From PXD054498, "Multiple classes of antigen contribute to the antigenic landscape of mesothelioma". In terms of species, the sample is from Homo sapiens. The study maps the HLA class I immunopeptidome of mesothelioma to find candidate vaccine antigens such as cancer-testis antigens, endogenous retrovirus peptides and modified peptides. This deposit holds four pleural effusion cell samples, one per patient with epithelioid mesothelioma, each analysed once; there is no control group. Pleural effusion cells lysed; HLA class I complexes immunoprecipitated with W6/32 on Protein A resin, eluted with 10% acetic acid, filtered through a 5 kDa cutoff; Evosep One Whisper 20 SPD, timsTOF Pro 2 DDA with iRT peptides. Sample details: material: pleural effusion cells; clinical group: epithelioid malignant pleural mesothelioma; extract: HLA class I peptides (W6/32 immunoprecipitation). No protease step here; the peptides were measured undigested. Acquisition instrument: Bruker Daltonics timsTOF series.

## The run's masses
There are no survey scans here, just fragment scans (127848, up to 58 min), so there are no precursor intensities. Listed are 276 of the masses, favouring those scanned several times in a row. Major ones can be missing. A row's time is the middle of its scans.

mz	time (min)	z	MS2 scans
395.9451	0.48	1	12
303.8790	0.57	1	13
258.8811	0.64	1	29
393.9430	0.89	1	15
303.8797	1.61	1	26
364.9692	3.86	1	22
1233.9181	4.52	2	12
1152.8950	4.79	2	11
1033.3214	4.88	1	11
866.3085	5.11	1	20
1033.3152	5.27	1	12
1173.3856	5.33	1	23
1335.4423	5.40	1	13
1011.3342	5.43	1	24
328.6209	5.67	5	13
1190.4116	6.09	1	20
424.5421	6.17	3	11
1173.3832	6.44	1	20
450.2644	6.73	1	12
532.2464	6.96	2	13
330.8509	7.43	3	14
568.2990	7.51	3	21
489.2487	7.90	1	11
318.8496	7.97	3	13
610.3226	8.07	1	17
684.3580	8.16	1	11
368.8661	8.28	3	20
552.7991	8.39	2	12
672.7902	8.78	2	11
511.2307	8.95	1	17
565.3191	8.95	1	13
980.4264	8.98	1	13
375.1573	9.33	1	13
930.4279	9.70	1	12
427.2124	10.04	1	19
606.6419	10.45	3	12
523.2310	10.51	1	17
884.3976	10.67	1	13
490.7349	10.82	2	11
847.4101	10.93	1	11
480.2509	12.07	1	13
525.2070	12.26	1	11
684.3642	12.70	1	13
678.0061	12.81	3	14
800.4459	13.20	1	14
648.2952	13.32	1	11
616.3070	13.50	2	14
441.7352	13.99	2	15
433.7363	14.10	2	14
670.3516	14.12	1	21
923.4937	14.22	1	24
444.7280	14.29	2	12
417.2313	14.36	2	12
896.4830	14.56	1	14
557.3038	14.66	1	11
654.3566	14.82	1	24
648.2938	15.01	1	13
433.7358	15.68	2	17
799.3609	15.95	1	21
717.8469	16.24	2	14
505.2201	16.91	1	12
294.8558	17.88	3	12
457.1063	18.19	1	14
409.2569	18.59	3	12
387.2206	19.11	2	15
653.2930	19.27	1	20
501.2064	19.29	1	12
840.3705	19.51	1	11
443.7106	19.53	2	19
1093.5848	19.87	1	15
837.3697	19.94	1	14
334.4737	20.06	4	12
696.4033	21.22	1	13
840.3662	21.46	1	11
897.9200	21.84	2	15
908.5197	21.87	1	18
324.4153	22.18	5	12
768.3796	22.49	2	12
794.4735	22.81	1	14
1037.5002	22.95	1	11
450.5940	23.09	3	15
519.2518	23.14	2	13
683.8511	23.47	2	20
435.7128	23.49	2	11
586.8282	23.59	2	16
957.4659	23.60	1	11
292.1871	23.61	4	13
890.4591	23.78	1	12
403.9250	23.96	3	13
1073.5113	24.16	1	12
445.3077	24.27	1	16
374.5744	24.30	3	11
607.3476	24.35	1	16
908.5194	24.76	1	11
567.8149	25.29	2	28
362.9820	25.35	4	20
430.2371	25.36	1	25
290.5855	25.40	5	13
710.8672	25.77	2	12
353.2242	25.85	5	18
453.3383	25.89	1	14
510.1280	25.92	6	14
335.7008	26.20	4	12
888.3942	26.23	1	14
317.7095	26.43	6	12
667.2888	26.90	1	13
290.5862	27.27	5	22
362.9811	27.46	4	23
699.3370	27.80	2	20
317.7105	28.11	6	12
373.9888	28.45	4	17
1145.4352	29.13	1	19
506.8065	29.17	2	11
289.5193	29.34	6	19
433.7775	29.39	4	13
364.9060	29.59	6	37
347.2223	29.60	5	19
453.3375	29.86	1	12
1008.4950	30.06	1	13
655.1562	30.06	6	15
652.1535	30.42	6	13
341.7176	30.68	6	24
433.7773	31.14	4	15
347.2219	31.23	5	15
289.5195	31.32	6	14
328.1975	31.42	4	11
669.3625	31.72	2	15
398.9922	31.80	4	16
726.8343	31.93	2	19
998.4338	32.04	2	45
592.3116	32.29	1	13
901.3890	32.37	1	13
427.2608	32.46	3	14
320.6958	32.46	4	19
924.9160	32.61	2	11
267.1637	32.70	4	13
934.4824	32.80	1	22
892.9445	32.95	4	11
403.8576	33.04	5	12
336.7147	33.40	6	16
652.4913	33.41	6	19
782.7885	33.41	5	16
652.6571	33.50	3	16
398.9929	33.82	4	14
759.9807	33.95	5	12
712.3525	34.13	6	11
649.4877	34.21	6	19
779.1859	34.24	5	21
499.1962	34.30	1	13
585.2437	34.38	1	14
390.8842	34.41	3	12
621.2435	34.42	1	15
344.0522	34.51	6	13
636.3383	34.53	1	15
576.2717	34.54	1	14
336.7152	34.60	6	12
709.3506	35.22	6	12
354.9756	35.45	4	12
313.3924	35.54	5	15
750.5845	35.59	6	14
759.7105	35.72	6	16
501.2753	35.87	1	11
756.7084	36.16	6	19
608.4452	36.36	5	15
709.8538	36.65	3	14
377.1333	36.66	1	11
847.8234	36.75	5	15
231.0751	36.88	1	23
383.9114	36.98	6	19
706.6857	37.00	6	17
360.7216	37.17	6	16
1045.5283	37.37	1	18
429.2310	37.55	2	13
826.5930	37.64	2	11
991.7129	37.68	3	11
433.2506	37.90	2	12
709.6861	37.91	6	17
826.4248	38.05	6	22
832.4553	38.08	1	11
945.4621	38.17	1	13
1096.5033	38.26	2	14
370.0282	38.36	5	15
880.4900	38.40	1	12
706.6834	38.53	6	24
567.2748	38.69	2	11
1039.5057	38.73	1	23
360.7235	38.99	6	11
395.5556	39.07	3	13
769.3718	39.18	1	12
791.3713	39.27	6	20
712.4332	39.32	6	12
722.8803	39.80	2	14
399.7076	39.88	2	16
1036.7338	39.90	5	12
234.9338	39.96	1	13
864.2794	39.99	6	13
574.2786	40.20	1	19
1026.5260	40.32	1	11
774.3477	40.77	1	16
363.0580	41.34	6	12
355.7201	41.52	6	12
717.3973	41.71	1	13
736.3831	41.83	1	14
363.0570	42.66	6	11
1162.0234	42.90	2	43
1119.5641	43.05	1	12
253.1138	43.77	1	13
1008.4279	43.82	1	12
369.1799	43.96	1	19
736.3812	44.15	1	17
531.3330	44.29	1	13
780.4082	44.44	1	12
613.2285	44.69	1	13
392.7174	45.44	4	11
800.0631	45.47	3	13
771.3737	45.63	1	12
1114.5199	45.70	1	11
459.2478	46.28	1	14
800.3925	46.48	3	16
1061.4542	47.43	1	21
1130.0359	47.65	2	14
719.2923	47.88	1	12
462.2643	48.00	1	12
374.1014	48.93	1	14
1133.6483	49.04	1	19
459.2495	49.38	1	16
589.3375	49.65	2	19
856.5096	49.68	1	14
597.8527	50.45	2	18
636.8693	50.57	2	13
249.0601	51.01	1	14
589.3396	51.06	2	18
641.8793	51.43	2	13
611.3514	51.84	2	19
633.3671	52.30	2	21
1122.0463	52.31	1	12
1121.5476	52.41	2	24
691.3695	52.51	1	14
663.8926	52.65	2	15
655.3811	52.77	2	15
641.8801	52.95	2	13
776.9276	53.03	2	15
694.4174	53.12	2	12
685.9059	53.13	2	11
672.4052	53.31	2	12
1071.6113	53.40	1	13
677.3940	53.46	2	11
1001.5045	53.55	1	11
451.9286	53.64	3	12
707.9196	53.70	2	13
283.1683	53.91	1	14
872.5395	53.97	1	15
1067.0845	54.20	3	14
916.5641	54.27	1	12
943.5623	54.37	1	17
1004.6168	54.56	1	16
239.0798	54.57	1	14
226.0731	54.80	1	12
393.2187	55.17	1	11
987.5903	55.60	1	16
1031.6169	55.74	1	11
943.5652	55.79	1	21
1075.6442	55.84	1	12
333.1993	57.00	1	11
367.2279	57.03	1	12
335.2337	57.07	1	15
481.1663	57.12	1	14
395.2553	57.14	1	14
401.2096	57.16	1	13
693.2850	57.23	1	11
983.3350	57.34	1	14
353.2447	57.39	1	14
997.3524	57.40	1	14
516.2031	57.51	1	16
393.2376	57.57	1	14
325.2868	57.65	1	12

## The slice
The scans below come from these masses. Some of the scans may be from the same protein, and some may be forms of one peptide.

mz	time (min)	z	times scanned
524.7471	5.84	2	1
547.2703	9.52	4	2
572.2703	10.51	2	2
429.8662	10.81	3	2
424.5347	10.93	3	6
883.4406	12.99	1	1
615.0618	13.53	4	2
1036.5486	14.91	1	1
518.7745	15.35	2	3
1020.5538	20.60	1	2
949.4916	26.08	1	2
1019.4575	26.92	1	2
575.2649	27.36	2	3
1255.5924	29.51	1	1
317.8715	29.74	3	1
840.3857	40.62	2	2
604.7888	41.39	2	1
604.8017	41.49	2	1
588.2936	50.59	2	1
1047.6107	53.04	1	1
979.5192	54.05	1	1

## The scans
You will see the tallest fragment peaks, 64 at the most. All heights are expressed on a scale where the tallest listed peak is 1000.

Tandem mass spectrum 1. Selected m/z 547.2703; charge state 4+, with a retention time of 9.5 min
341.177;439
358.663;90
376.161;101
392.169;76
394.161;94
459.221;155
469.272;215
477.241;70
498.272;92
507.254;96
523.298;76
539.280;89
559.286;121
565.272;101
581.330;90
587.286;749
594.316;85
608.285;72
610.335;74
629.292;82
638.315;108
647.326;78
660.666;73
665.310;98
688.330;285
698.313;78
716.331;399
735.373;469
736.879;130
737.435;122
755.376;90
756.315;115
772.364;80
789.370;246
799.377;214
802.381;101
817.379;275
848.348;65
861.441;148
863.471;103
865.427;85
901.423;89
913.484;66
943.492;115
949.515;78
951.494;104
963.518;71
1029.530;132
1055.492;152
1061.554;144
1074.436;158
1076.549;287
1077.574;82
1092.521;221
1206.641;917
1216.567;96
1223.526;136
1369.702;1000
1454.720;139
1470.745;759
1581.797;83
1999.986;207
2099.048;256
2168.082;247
Peak labels:
341.177 y3
469.272 y4
735.373 y6
863.471 y7
1077.574 y9
1206.641 y10
1369.702 y11
1470.745 y12
2099.048 y17
459.221 b4
587.286 b5
716.331 b6
358.663 b6(2+)
817.379 b7
1581.797 y13-18
698.313 b6-18
799.377 b7-18
559.286 a5
688.330 a6
789.370 a7
394.161 internal-ETY
523.298 internal-KHEK
Proposed sequence: STRNQETYETLKHEKPPQ
Match probability: 0.99
Source protein: High affinity immunoglobulin epsilon receptor subunit gamma (FCER1G, P30273)

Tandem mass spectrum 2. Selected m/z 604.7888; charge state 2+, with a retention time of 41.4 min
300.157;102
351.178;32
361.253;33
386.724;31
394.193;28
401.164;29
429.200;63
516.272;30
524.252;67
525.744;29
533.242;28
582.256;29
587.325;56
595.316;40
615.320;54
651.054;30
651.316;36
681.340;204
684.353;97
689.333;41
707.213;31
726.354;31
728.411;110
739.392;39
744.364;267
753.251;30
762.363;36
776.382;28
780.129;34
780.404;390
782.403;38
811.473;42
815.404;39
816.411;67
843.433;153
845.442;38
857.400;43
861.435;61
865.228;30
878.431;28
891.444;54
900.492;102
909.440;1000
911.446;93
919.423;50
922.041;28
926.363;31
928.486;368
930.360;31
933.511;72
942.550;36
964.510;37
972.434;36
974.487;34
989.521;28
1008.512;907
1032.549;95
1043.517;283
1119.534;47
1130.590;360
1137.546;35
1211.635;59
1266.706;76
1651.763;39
Peak labels:
394.193 y3
681.340 y5
780.404 y6
909.440 y7
1008.512 y8
1137.546 y9
300.157 b3
429.200 b4
684.353 b6
815.404 b7
928.486 b8
1043.517 b9
891.444 y7-18
1119.534 y9-18
911.446 b8-17
900.492 a8
Proposed sequence: AEVEVRMIDF
Match probability: 0.90
Source protein: Inositol polyphosphate multikinase (IPMK, Q8NFU5)

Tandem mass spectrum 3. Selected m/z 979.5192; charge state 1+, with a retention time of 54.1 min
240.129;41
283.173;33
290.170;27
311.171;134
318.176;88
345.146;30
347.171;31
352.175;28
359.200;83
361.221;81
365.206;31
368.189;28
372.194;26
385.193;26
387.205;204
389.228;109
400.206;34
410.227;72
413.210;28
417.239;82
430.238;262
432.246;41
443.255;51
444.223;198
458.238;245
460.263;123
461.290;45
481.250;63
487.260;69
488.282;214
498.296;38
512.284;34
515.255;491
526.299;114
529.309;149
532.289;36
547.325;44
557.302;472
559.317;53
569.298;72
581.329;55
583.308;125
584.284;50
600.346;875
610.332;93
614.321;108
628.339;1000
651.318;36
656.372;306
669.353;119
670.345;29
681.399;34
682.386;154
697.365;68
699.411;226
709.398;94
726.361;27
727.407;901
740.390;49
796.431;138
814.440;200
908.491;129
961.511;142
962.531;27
Peak labels:
669.353 y6
740.390 y7
908.491 y9
240.129 b3
311.171 b4
458.238 b5
515.255 b6
628.339 b7
727.407 b8
814.440 b9
610.332 b7-18
709.398 b8-18
796.431 b9-18
283.173 a4
430.238 a5
487.260 a6
600.346 a7
699.411 a8
961.511 precursor-18
318.176 internal-FGL
347.171 internal-AAFG
387.205 internal-PAAF
417.239 internal-FGLV
444.223 internal-PAAFG
557.302 internal-PAAFGL
670.345 y6+i
Proposed sequence: APAAFGLVSF
Match probability: 0.99
Source protein: Zinc transporter ZIP9 (SLC39A9, Q9NUM3)

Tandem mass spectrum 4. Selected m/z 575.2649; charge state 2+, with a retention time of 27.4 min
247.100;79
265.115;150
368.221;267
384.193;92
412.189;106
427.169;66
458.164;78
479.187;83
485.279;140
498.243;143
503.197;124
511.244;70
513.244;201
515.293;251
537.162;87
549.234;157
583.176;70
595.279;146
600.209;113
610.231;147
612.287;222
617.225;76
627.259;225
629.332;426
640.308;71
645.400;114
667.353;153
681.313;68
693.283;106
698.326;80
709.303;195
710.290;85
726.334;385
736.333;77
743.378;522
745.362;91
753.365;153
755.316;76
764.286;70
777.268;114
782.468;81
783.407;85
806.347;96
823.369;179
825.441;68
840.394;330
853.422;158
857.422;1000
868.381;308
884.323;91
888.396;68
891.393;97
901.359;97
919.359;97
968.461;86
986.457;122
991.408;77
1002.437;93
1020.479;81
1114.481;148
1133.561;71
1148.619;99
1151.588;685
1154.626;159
Peak labels:
368.221 y3
515.293 y4
629.332 y5
743.378 y6
857.422 y7
1020.479 y8
919.359 b7
840.394 y7-17
617.225 b5-18
764.286 b6-18
901.359 b7-18
265.115 a2
384.193 internal-FHV
498.243 internal-NFHV
Proposed sequence: EYNNNFHVL
Match probability: 0.99
Source protein: Inositol polyphosphate multikinase (IPMK, Q8NFU5)

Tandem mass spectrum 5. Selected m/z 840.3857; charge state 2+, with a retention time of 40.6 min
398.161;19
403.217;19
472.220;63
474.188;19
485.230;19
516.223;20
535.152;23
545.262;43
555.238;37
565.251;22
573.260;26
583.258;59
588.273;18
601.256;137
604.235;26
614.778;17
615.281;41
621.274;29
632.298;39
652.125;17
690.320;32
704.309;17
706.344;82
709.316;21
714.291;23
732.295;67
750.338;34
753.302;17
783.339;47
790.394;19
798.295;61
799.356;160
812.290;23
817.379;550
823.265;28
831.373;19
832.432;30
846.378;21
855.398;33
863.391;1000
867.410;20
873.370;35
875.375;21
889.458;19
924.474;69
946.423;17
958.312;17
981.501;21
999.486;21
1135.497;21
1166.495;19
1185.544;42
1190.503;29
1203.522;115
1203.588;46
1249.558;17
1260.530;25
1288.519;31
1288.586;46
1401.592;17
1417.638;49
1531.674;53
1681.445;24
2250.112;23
Peak labels:
555.238 y4
863.391 y7
1135.497 y10
1249.558 y11
545.262 b5
632.298 b6
817.379 b8
1288.586 b12
1417.638 b13
846.378 y7-17
615.281 b6-17
799.356 b8-18
831.373 precursor-18(2+)
472.220 internal-PPNY
601.256 internal-PPNYE
732.295 internal-PPNYEM
Proposed sequence: FSPVNSGQPPNYEML
Match probability: 0.99
Source protein: Interferon-induced transmembrane protein 3 (IFITM3, Q01628) (or a close relative)

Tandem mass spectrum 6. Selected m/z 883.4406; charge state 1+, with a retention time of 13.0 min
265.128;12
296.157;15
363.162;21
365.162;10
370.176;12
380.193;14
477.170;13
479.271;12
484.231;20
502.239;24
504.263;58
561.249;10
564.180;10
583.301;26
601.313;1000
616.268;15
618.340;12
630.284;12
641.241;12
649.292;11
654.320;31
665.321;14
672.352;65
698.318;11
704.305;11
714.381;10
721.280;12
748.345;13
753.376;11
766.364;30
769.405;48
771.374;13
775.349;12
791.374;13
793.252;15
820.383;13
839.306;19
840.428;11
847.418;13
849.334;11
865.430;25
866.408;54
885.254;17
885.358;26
Peak labels:
504.263 y5
601.313 y6
672.352 y7
769.405 y8
380.193 b4
665.321 b7
766.364 b8
583.301 y6-18
363.162 b4-17
865.430 precursor-18
296.157 internal-PPT
484.231 internal-PPTST
Proposed sequence: NPAPPTSTV
Match probability: 0.95
Source protein: Interferon-induced transmembrane protein 3 (IFITM3, Q01628) (or a close relative)

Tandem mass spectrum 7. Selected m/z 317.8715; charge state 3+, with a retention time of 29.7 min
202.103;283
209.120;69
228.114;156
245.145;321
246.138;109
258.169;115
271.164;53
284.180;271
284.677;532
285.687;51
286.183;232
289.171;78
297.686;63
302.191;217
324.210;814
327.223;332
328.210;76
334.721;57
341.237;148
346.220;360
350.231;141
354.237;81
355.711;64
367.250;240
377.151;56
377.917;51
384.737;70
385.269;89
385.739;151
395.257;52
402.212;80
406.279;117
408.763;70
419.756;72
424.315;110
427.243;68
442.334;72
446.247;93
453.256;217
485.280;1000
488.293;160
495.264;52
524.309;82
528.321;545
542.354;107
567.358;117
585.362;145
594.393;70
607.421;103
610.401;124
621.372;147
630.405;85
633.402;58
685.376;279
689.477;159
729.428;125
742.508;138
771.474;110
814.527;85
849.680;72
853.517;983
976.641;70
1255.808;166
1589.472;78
Peak labels: no ion series assigned
Proposed sequence: not identified

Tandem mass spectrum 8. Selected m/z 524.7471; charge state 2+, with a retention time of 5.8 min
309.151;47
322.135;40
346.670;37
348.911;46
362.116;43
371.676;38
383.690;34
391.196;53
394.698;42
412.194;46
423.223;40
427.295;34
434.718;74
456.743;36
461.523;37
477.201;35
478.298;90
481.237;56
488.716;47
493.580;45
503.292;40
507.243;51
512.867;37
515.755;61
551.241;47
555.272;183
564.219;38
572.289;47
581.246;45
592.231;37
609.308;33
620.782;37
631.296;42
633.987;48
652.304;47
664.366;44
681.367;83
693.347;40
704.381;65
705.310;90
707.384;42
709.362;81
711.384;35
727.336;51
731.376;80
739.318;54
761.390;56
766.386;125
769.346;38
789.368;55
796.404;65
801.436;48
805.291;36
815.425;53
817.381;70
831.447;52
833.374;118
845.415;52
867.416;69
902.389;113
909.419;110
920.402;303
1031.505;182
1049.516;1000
Peak labels:
477.201 y4
592.231 y5
705.310 y6
833.374 y7
920.402 y8
572.289 b5
709.362 b6
766.386 b7
383.690 b7(2+)
867.416 b8
322.135 y3-18
902.389 y8-18
555.272 b5-17
346.670 b6-17(2+)
681.367 a6
515.755 precursor-18(2+)
Proposed sequence: KSQLDHGTY
Match probability: 0.90
Source protein: BLOC-2 complex member HPS5 (HPS5, Q9UPZ3)

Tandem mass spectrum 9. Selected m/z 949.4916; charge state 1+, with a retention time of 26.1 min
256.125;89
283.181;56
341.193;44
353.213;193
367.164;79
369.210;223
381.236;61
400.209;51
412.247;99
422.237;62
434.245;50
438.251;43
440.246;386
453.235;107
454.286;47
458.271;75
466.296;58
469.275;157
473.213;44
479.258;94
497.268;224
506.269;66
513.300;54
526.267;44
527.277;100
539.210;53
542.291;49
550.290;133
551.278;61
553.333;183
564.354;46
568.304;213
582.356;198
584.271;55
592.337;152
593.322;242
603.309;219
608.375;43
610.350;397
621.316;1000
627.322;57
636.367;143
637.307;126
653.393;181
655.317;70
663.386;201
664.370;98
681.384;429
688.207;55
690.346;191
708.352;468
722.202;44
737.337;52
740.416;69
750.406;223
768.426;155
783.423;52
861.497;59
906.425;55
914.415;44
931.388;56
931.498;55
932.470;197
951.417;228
Peak labels:
453.235 y4
621.316 y6
708.352 y7
497.268 b5
610.350 b6
681.384 b7
768.426 b8
506.269 y5-18
603.309 y6-18
690.346 y7-18
479.258 b5-18
592.337 b6-18
593.322 b6-17
663.386 b7-18
664.370 b7-17
750.406 b8-18
469.275 a5
582.356 a6
653.393 a7
740.416 a8
931.498 precursor-18
932.470 precursor-17
256.125 internal-SPA
353.213 internal-PALA
369.210 internal-SPAL
440.246 internal-PALAS
Proposed sequence: LQSPALASY
Match probability: 0.99
Source protein: Transmembrane protein 115 (TMEM115, Q12893)

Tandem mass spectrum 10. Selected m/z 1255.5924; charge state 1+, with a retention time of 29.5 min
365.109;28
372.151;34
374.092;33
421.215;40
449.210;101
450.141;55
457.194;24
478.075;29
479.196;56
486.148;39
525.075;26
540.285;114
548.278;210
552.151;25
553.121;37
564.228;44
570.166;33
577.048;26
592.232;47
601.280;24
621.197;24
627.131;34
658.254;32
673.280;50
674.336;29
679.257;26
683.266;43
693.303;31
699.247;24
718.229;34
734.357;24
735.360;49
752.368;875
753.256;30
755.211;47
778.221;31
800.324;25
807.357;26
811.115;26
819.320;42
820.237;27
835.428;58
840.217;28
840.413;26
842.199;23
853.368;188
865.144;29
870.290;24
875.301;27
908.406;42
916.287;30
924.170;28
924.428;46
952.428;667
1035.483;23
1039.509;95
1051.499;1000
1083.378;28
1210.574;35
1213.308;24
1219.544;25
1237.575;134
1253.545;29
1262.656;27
Peak labels:
540.285 y4
752.368 y6
1039.509 y9
601.280 b6
853.368 b8
952.428 b9
1051.499 b10
734.357 y6-18
924.428 a9
1237.575 precursor-18
449.210 internal-VPDH
548.278 internal-PDHVV
Proposed sequence: SETSVPDHVVW
Match probability: 0.99
Source protein: Interferon-induced transmembrane protein 3 (IFITM3, Q01628) (or a close relative)

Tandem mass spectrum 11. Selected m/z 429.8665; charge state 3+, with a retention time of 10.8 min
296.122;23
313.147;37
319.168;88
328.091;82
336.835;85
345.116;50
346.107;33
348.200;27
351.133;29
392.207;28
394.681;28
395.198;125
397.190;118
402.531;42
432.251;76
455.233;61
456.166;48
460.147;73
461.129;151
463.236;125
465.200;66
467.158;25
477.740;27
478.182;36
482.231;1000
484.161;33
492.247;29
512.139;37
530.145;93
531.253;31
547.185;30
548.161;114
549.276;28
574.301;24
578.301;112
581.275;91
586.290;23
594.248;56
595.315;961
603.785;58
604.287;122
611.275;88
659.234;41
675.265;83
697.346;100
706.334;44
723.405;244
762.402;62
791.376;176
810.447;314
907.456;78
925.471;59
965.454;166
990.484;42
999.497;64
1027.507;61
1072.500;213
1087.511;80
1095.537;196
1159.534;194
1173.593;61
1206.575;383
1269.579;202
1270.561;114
Peak labels:
395.198 y3
482.231 y4
595.315 y5
723.405 y6
810.447 y7
925.471 y8
463.236 y8(2+)
1072.500 y9
1159.534 y10
465.200 y4-17
907.456 y8-18
1095.537 y10-64
345.116 b3-18
346.107 b3-17
460.147 b4-18
461.129 b4-17
547.185 b5-18
548.161 b5-17
675.265 b6-18
394.681 b7-18(2+)
Proposed sequence: QSM(+15.99)DSKLSGRY
Match probability: 0.99
Source protein: Small acidic protein (SMAP, O00193)

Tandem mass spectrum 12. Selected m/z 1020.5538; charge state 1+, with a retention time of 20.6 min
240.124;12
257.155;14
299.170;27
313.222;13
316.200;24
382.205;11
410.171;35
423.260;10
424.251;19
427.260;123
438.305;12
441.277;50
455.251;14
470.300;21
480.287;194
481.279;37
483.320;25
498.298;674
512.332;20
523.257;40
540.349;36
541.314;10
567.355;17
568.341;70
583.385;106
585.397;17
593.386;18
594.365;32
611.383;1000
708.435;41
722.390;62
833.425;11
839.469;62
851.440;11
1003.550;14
Peak labels:
410.171 y3
523.257 y4
722.390 y6
299.170 b3
427.260 b4
498.298 b5
611.383 b6
708.435 b7
839.469 b8
833.425 y7-17
480.287 b5-18
481.279 b5-17
593.386 b6-18
594.365 b6-17
470.300 a5
583.385 a6
257.155 internal-QK
313.222 internal-KAI
441.277 internal-QKAI
Proposed sequence: AVQKAIPMY
Match probability: 0.99
Source protein: V-type proton ATPase subunit E 1 (ATP6V1E1, P36543)

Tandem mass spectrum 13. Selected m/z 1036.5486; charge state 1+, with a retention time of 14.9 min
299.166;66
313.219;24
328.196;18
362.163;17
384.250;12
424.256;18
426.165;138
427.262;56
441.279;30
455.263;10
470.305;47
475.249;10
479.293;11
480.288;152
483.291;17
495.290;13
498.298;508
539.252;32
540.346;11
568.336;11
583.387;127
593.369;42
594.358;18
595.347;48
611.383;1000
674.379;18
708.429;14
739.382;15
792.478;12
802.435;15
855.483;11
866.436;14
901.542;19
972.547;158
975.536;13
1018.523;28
Compared with scan 12, this peptide measures about 15.99 Da heavier. The peaks in common include scan 12's b3, b4, b5, b6 and b7. Shifted by that mass: that scan's y3 to 426.165, y4 to 539.252.
Peak labels:
426.165 y3
539.252 y4
866.436 y7
299.166 b3
427.262 b4
498.298 b5
611.383 b6
708.429 b7
362.163 y3-64
475.249 y4-64
674.379 y6-64
802.435 y7-64
480.288 b5-18
593.369 b6-18
594.358 b6-17
470.305 a5
583.387 a6
972.547 precursor-64
1018.523 precursor-18
313.219 internal-KAI
328.196 internal-QKA
441.279 internal-QKAI
Proposed sequence: AVQKAIPM(+15.99)Y
Match probability: 0.99
Source protein: V-type proton ATPase subunit E 1 (ATP6V1E1, P36543)

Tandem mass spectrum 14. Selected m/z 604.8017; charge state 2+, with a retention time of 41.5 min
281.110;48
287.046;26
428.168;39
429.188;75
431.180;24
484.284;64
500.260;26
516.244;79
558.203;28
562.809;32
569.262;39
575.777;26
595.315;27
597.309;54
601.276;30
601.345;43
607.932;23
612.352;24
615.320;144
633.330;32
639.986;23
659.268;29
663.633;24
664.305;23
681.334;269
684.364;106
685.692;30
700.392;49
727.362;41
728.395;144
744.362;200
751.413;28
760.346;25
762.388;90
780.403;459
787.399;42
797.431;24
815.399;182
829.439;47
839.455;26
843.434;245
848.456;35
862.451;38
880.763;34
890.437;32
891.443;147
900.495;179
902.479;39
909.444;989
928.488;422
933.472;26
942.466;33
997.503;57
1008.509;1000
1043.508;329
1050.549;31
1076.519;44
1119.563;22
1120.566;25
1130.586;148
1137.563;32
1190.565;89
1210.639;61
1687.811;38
The same precursor as scan 2 and at about the same time. The peaks in common include scan 2's b7, b8, b9, y5, y6, y7, y8 and y9.
Peak labels:
281.110 y2
681.334 y5
780.403 y6
909.444 y7
1008.509 y8
1137.563 y9
429.188 b4
684.364 b6
815.399 b7
928.488 b8
1043.508 b9
664.305 y5-17
762.388 y6-18
891.443 y7-18
787.399 a7
900.495 a8
484.284 internal-VEVR
Proposed sequence: AEVEVRMIDF
Match probability: 0.99
Source protein: Inositol polyphosphate multikinase (IPMK, Q8NFU5)

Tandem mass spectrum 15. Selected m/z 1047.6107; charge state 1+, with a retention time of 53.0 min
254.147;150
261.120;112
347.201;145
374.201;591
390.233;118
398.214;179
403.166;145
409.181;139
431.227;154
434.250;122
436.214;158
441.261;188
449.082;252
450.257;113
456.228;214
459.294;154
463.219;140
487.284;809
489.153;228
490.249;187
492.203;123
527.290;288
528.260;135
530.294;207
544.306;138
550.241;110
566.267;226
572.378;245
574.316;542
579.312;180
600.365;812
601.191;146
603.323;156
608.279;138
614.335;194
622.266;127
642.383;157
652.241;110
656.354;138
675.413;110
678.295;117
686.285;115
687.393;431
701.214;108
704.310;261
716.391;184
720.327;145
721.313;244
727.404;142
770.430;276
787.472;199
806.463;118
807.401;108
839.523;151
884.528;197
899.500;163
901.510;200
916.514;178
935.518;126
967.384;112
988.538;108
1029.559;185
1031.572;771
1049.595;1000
Peak labels:
787.472 y7
261.120 b2
374.201 b3
487.284 b4
600.365 b5
687.393 b6
916.514 b8
770.430 b7-18
459.294 a4
572.378 a5
1029.559 precursor-18
390.233 internal-YLL
Proposed sequence: PYLLISTQI
Match probability: 0.99
Source protein: GTP cyclohydrolase 1 feedback regulatory protein (GCHFR, P30047)

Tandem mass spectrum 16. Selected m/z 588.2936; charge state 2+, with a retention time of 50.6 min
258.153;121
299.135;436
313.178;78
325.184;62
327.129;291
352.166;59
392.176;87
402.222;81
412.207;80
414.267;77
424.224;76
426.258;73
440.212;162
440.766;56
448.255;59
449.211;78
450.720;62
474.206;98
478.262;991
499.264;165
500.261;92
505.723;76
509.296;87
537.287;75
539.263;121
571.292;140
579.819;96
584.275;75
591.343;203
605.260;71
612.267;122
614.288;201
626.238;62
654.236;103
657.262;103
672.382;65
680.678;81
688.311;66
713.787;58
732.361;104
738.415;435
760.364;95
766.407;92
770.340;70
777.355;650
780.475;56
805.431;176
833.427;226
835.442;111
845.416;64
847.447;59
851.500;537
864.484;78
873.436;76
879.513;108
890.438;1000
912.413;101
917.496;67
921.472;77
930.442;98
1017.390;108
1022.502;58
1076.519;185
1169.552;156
Peak labels:
499.264 y4
614.288 y5
777.355 y6
890.438 y7
1076.519 y8
873.436 b7
392.176 internal-IYD
449.211 internal-DPVH
500.261 y4+i
Proposed sequence: VWIYDPVHF
Match probability: 0.99
Source protein: Translocation protein SEC62 (SEC62, Q99442)

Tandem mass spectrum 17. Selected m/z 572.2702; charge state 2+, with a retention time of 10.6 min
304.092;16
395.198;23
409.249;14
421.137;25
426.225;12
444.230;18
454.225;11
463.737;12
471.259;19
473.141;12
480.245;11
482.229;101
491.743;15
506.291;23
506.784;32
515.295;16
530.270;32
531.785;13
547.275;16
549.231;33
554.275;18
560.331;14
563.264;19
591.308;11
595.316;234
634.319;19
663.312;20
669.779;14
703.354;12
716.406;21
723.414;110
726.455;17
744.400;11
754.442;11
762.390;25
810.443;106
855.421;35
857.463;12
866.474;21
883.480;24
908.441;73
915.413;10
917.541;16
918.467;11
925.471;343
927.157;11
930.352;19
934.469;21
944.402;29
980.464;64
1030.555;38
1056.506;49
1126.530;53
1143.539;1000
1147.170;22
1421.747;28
Against scan 11, this peptide measures about 144.05 Da lighter. Recurring here: scan 11's y3, y4, y5, y6, y7 and y8.
Peak labels:
395.198 y3
482.229 y4
595.316 y5
723.414 y6
810.443 y7
925.471 y8
1056.506 y9
421.137 b4
549.231 b5
908.441 y8-17
563.264 precursor-18(2+)
1143.539 precursor
Proposed sequence: SMDSKLSGRY
Match probability: 0.99
Source protein: Small acidic protein (SMAP, O00193)

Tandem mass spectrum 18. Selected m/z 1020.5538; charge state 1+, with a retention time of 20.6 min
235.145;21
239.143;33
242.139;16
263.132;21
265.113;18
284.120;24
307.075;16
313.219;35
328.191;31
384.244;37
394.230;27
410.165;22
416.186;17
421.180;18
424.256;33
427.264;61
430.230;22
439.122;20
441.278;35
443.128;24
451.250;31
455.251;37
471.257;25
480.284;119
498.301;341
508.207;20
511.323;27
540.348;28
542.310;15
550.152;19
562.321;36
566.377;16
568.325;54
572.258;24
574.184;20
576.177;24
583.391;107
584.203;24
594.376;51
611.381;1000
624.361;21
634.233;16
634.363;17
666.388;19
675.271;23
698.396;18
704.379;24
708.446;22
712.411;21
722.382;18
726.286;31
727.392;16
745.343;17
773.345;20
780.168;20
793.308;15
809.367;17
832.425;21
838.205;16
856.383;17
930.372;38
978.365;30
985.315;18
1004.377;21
Same precursor as scan 12 and at about the same time. The peaks in common include that scan's b4, b5, b6, b7, y3 and y6.
Peak labels:
410.165 y3
722.382 y6
427.264 b4
498.301 b5
611.381 b6
708.446 b7
480.284 b5-18
583.391 a6
313.219 internal-KAI
328.191 internal-QKA
441.278 internal-QKAI
Proposed sequence: AVQKAIPMY
Match probability: 0.99
Source protein: V-type proton ATPase subunit E 1 (ATP6V1E1, P36543)

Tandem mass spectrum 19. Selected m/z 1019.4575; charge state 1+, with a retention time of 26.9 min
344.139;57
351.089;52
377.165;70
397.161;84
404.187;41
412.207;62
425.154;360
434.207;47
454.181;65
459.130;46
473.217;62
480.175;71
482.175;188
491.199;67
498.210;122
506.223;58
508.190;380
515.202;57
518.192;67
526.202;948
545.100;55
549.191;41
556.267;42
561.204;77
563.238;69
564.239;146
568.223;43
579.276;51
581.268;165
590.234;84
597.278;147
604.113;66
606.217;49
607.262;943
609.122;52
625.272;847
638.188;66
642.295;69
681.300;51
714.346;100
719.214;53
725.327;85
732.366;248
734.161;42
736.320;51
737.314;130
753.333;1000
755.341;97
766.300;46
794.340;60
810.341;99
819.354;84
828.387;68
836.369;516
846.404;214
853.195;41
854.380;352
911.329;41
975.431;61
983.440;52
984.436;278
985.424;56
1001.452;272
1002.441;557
Peak labels:
732.366 y6
846.404 y7
425.154 b3
526.202 b4
625.272 b5
753.333 b6
854.380 b7
714.346 y6-18
828.387 y7-18
508.190 b4-18
607.262 b5-18
736.320 b6-17
836.369 b7-18
397.161 a3
498.210 a4
597.278 a5
725.327 a6
1001.452 precursor-18
1002.441 precursor-17
Proposed sequence: (+42.01)-MNHTVQTF
Match probability: 0.99
Source protein: Interferon-induced transmembrane protein 3 (IFITM3, Q01628) (or a close relative)

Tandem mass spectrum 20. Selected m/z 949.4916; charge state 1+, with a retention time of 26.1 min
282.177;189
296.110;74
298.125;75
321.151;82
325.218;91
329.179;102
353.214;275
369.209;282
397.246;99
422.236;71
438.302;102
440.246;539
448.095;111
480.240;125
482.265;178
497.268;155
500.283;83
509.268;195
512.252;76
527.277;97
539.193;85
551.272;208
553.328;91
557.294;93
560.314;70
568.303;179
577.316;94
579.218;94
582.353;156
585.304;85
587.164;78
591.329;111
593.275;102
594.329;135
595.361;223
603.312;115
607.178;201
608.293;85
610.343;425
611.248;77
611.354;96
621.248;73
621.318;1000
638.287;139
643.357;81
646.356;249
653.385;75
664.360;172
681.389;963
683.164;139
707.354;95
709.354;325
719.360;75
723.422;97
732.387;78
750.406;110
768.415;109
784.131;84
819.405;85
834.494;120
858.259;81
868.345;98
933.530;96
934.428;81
Same precursor as scan 9 and at about the same time. Recurring here: scan 9's b5, b6, b7, b8 and y6.
Peak labels:
621.318 y6
329.179 b3
497.268 b5
610.343 b6
681.389 b7
768.415 b8
603.312 y6-18
480.240 b5-17
664.360 b7-17
750.406 b8-18
582.353 a6
653.385 a7
282.177 internal-PAL
353.214 internal-PALA
369.209 internal-SPAL
440.246 internal-PALAS
611.354 b6+i
Proposed sequence: LQSPALASY
Match probability: 0.99
Source protein: Transmembrane protein 115 (TMEM115, Q12893)

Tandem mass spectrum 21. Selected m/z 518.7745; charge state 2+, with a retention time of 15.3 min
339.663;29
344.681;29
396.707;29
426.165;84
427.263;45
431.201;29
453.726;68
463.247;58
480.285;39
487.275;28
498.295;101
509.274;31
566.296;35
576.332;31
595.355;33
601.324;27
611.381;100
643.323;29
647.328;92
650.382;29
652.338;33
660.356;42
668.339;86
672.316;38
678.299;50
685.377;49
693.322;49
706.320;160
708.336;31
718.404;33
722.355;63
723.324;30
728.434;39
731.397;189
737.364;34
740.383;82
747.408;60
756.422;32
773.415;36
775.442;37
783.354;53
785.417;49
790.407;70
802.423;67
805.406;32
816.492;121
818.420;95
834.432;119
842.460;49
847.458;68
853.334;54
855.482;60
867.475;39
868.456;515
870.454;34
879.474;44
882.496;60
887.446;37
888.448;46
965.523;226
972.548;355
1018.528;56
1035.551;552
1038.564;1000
Same neutral mass as scan 13, in a different charge state and at about the same time. Shared peaks include scan 13's b4, b5, b6 and y3.
Peak labels:
426.165 y3
965.523 y8
427.263 b4
498.295 b5
611.381 b6
855.482 b8
480.285 b5-18
Proposed sequence: AVQKAIPM(+15.99)Y
Match probability: 0.90
Source protein: V-type proton ATPase subunit E 1 (ATP6V1E1, P36543)

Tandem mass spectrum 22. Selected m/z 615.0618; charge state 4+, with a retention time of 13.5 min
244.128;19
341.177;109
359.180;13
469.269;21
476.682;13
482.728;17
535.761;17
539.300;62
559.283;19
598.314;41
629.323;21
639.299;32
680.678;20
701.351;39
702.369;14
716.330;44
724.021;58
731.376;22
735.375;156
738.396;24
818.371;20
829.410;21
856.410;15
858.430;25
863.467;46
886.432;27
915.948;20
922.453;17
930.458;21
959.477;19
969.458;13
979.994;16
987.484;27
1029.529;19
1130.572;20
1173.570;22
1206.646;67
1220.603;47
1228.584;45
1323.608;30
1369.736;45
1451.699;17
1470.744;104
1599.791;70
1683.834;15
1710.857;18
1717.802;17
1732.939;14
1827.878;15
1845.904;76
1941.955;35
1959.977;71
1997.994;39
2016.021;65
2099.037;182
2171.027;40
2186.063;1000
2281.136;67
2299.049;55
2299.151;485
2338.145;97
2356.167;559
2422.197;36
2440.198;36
Relative to scan 1, this peptide measures about 271.17 Da heavier. Recurring here: scan 1's y3, y4, y6, y7, y10, y12 and y17. Moved by the same mass: that scan's b6 to 987.484 (b9 here).
Peak labels:
244.128 y2
341.177 y3
469.269 y4
598.314 y5
735.375 y6
863.467 y7
539.300 y9(2+)
1206.646 y10
1470.744 y12
1599.791 y13
1997.994 y16
2099.037 y17
2186.063 y18
2299.151 y19
2356.167 y20
858.430 b8
987.484 b9
930.458 b16(2+)
2281.136 y19-18
2338.145 y20-18
969.458 b9-18
535.761 b10-18(2+)
959.477 a9
Proposed sequence: TGLSTRNQETYETLKHEKPPQ
Match probability: 0.99
Source protein: High affinity immunoglobulin epsilon receptor subunit gamma (FCER1G, P30273)

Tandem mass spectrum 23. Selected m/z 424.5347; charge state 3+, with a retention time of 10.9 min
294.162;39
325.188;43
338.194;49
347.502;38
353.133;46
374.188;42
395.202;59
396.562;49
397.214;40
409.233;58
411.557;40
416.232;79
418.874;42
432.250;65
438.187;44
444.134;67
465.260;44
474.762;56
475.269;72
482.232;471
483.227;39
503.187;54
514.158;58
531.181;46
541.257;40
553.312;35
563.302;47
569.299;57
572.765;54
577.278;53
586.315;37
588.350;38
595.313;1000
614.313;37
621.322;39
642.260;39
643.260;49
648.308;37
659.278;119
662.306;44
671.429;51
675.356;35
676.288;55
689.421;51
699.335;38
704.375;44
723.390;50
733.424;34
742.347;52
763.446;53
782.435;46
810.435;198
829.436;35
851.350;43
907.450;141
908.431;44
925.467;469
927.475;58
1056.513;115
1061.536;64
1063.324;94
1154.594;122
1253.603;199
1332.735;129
Against scan 11, the neutral mass is about 16.00 Da lighter. Recurring here: scan 11's y3, y4, y5, y6, y7 and y8. Shifted by that mass: that scan's y9 to 1056.513.
Peak labels:
395.202 y3
482.232 y4
595.313 y5
723.390 y6
810.435 y7
925.467 y8
1056.513 y9
397.214 y7-17(2+)
907.450 y8-18
908.431 y8-17
531.181 b5-18
659.278 b6-18
418.874 precursor-17(3+)
483.227 y4+i
Proposed sequence: QSMDSKLSGRY
Match probability: 0.99
Source protein: Small acidic protein (SMAP, O00193)

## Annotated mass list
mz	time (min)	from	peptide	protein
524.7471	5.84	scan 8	KSQLDHGTY	HPS5
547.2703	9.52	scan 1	STRNQETYETLKHEKPPQ	FCER1G
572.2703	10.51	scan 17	SMDSKLSGRY	SMAP
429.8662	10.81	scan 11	QSM(+15.99)DSKLSGRY	SMAP
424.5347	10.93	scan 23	QSMDSKLSGRY	SMAP
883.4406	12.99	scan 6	NPAPPTSTV	IFITM3 (or a close relative)
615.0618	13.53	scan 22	TGLSTRNQETYETLKHEKPPQ	FCER1G
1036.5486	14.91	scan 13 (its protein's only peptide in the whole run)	AVQKAIPM(+15.99)Y	ATP6V1E1 (rests on one peptide)
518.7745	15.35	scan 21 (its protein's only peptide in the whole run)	AVQKAIPM(+15.99)Y	ATP6V1E1 (rests on one peptide)
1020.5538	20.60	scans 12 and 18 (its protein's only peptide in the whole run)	AVQKAIPMY	ATP6V1E1 (rests on one peptide)
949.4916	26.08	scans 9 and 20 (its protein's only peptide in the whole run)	LQSPALASY	TMEM115 (rests on one peptide)
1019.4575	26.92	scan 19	(+42.01)-MNHTVQTF	IFITM3 (or a close relative)
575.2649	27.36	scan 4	EYNNNFHVL	IPMK
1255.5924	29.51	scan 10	SETSVPDHVVW	IFITM3 (or a close relative)
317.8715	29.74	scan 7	not assigned	-
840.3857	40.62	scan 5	FSPVNSGQPPNYEML	IFITM3 (or a close relative)
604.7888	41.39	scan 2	AEVEVRMIDF	IPMK
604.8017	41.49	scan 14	AEVEVRMIDF	IPMK
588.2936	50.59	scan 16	VWIYDPVHF	SEC62
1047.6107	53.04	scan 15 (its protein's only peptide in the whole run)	PYLLISTQI	GCHFR (rests on one peptide)
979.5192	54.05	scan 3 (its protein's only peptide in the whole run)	APAAFGLVSF	SLC39A9 (rests on one peptide)

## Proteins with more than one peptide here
- Scans 1 and 22: 2 peptides of High affinity immunoglobulin epsilon receptor subunit gamma (FCER1G, P30273). These scans cover residues 66-86 of its 86 residues.
- Scans 2, 4 and 14: 2 peptides of Inositol polyphosphate multikinase (IPMK, Q8NFU5). These scans cover residues 290-298 and 377-386 of its 416 residues.
- Scans 5, 6, 10 and 19: 4 peptides of Interferon-induced transmembrane protein 3 (IFITM3, Q01628). These scans cover residues 1-23, 37-45 and 50-60 of its 133 residues. Each could also come from a close relative.
- Scans 11, 17 and 23: 2 peptides of Small acidic protein (SMAP, O00193). These scans cover residues 86-96 of its 183 residues.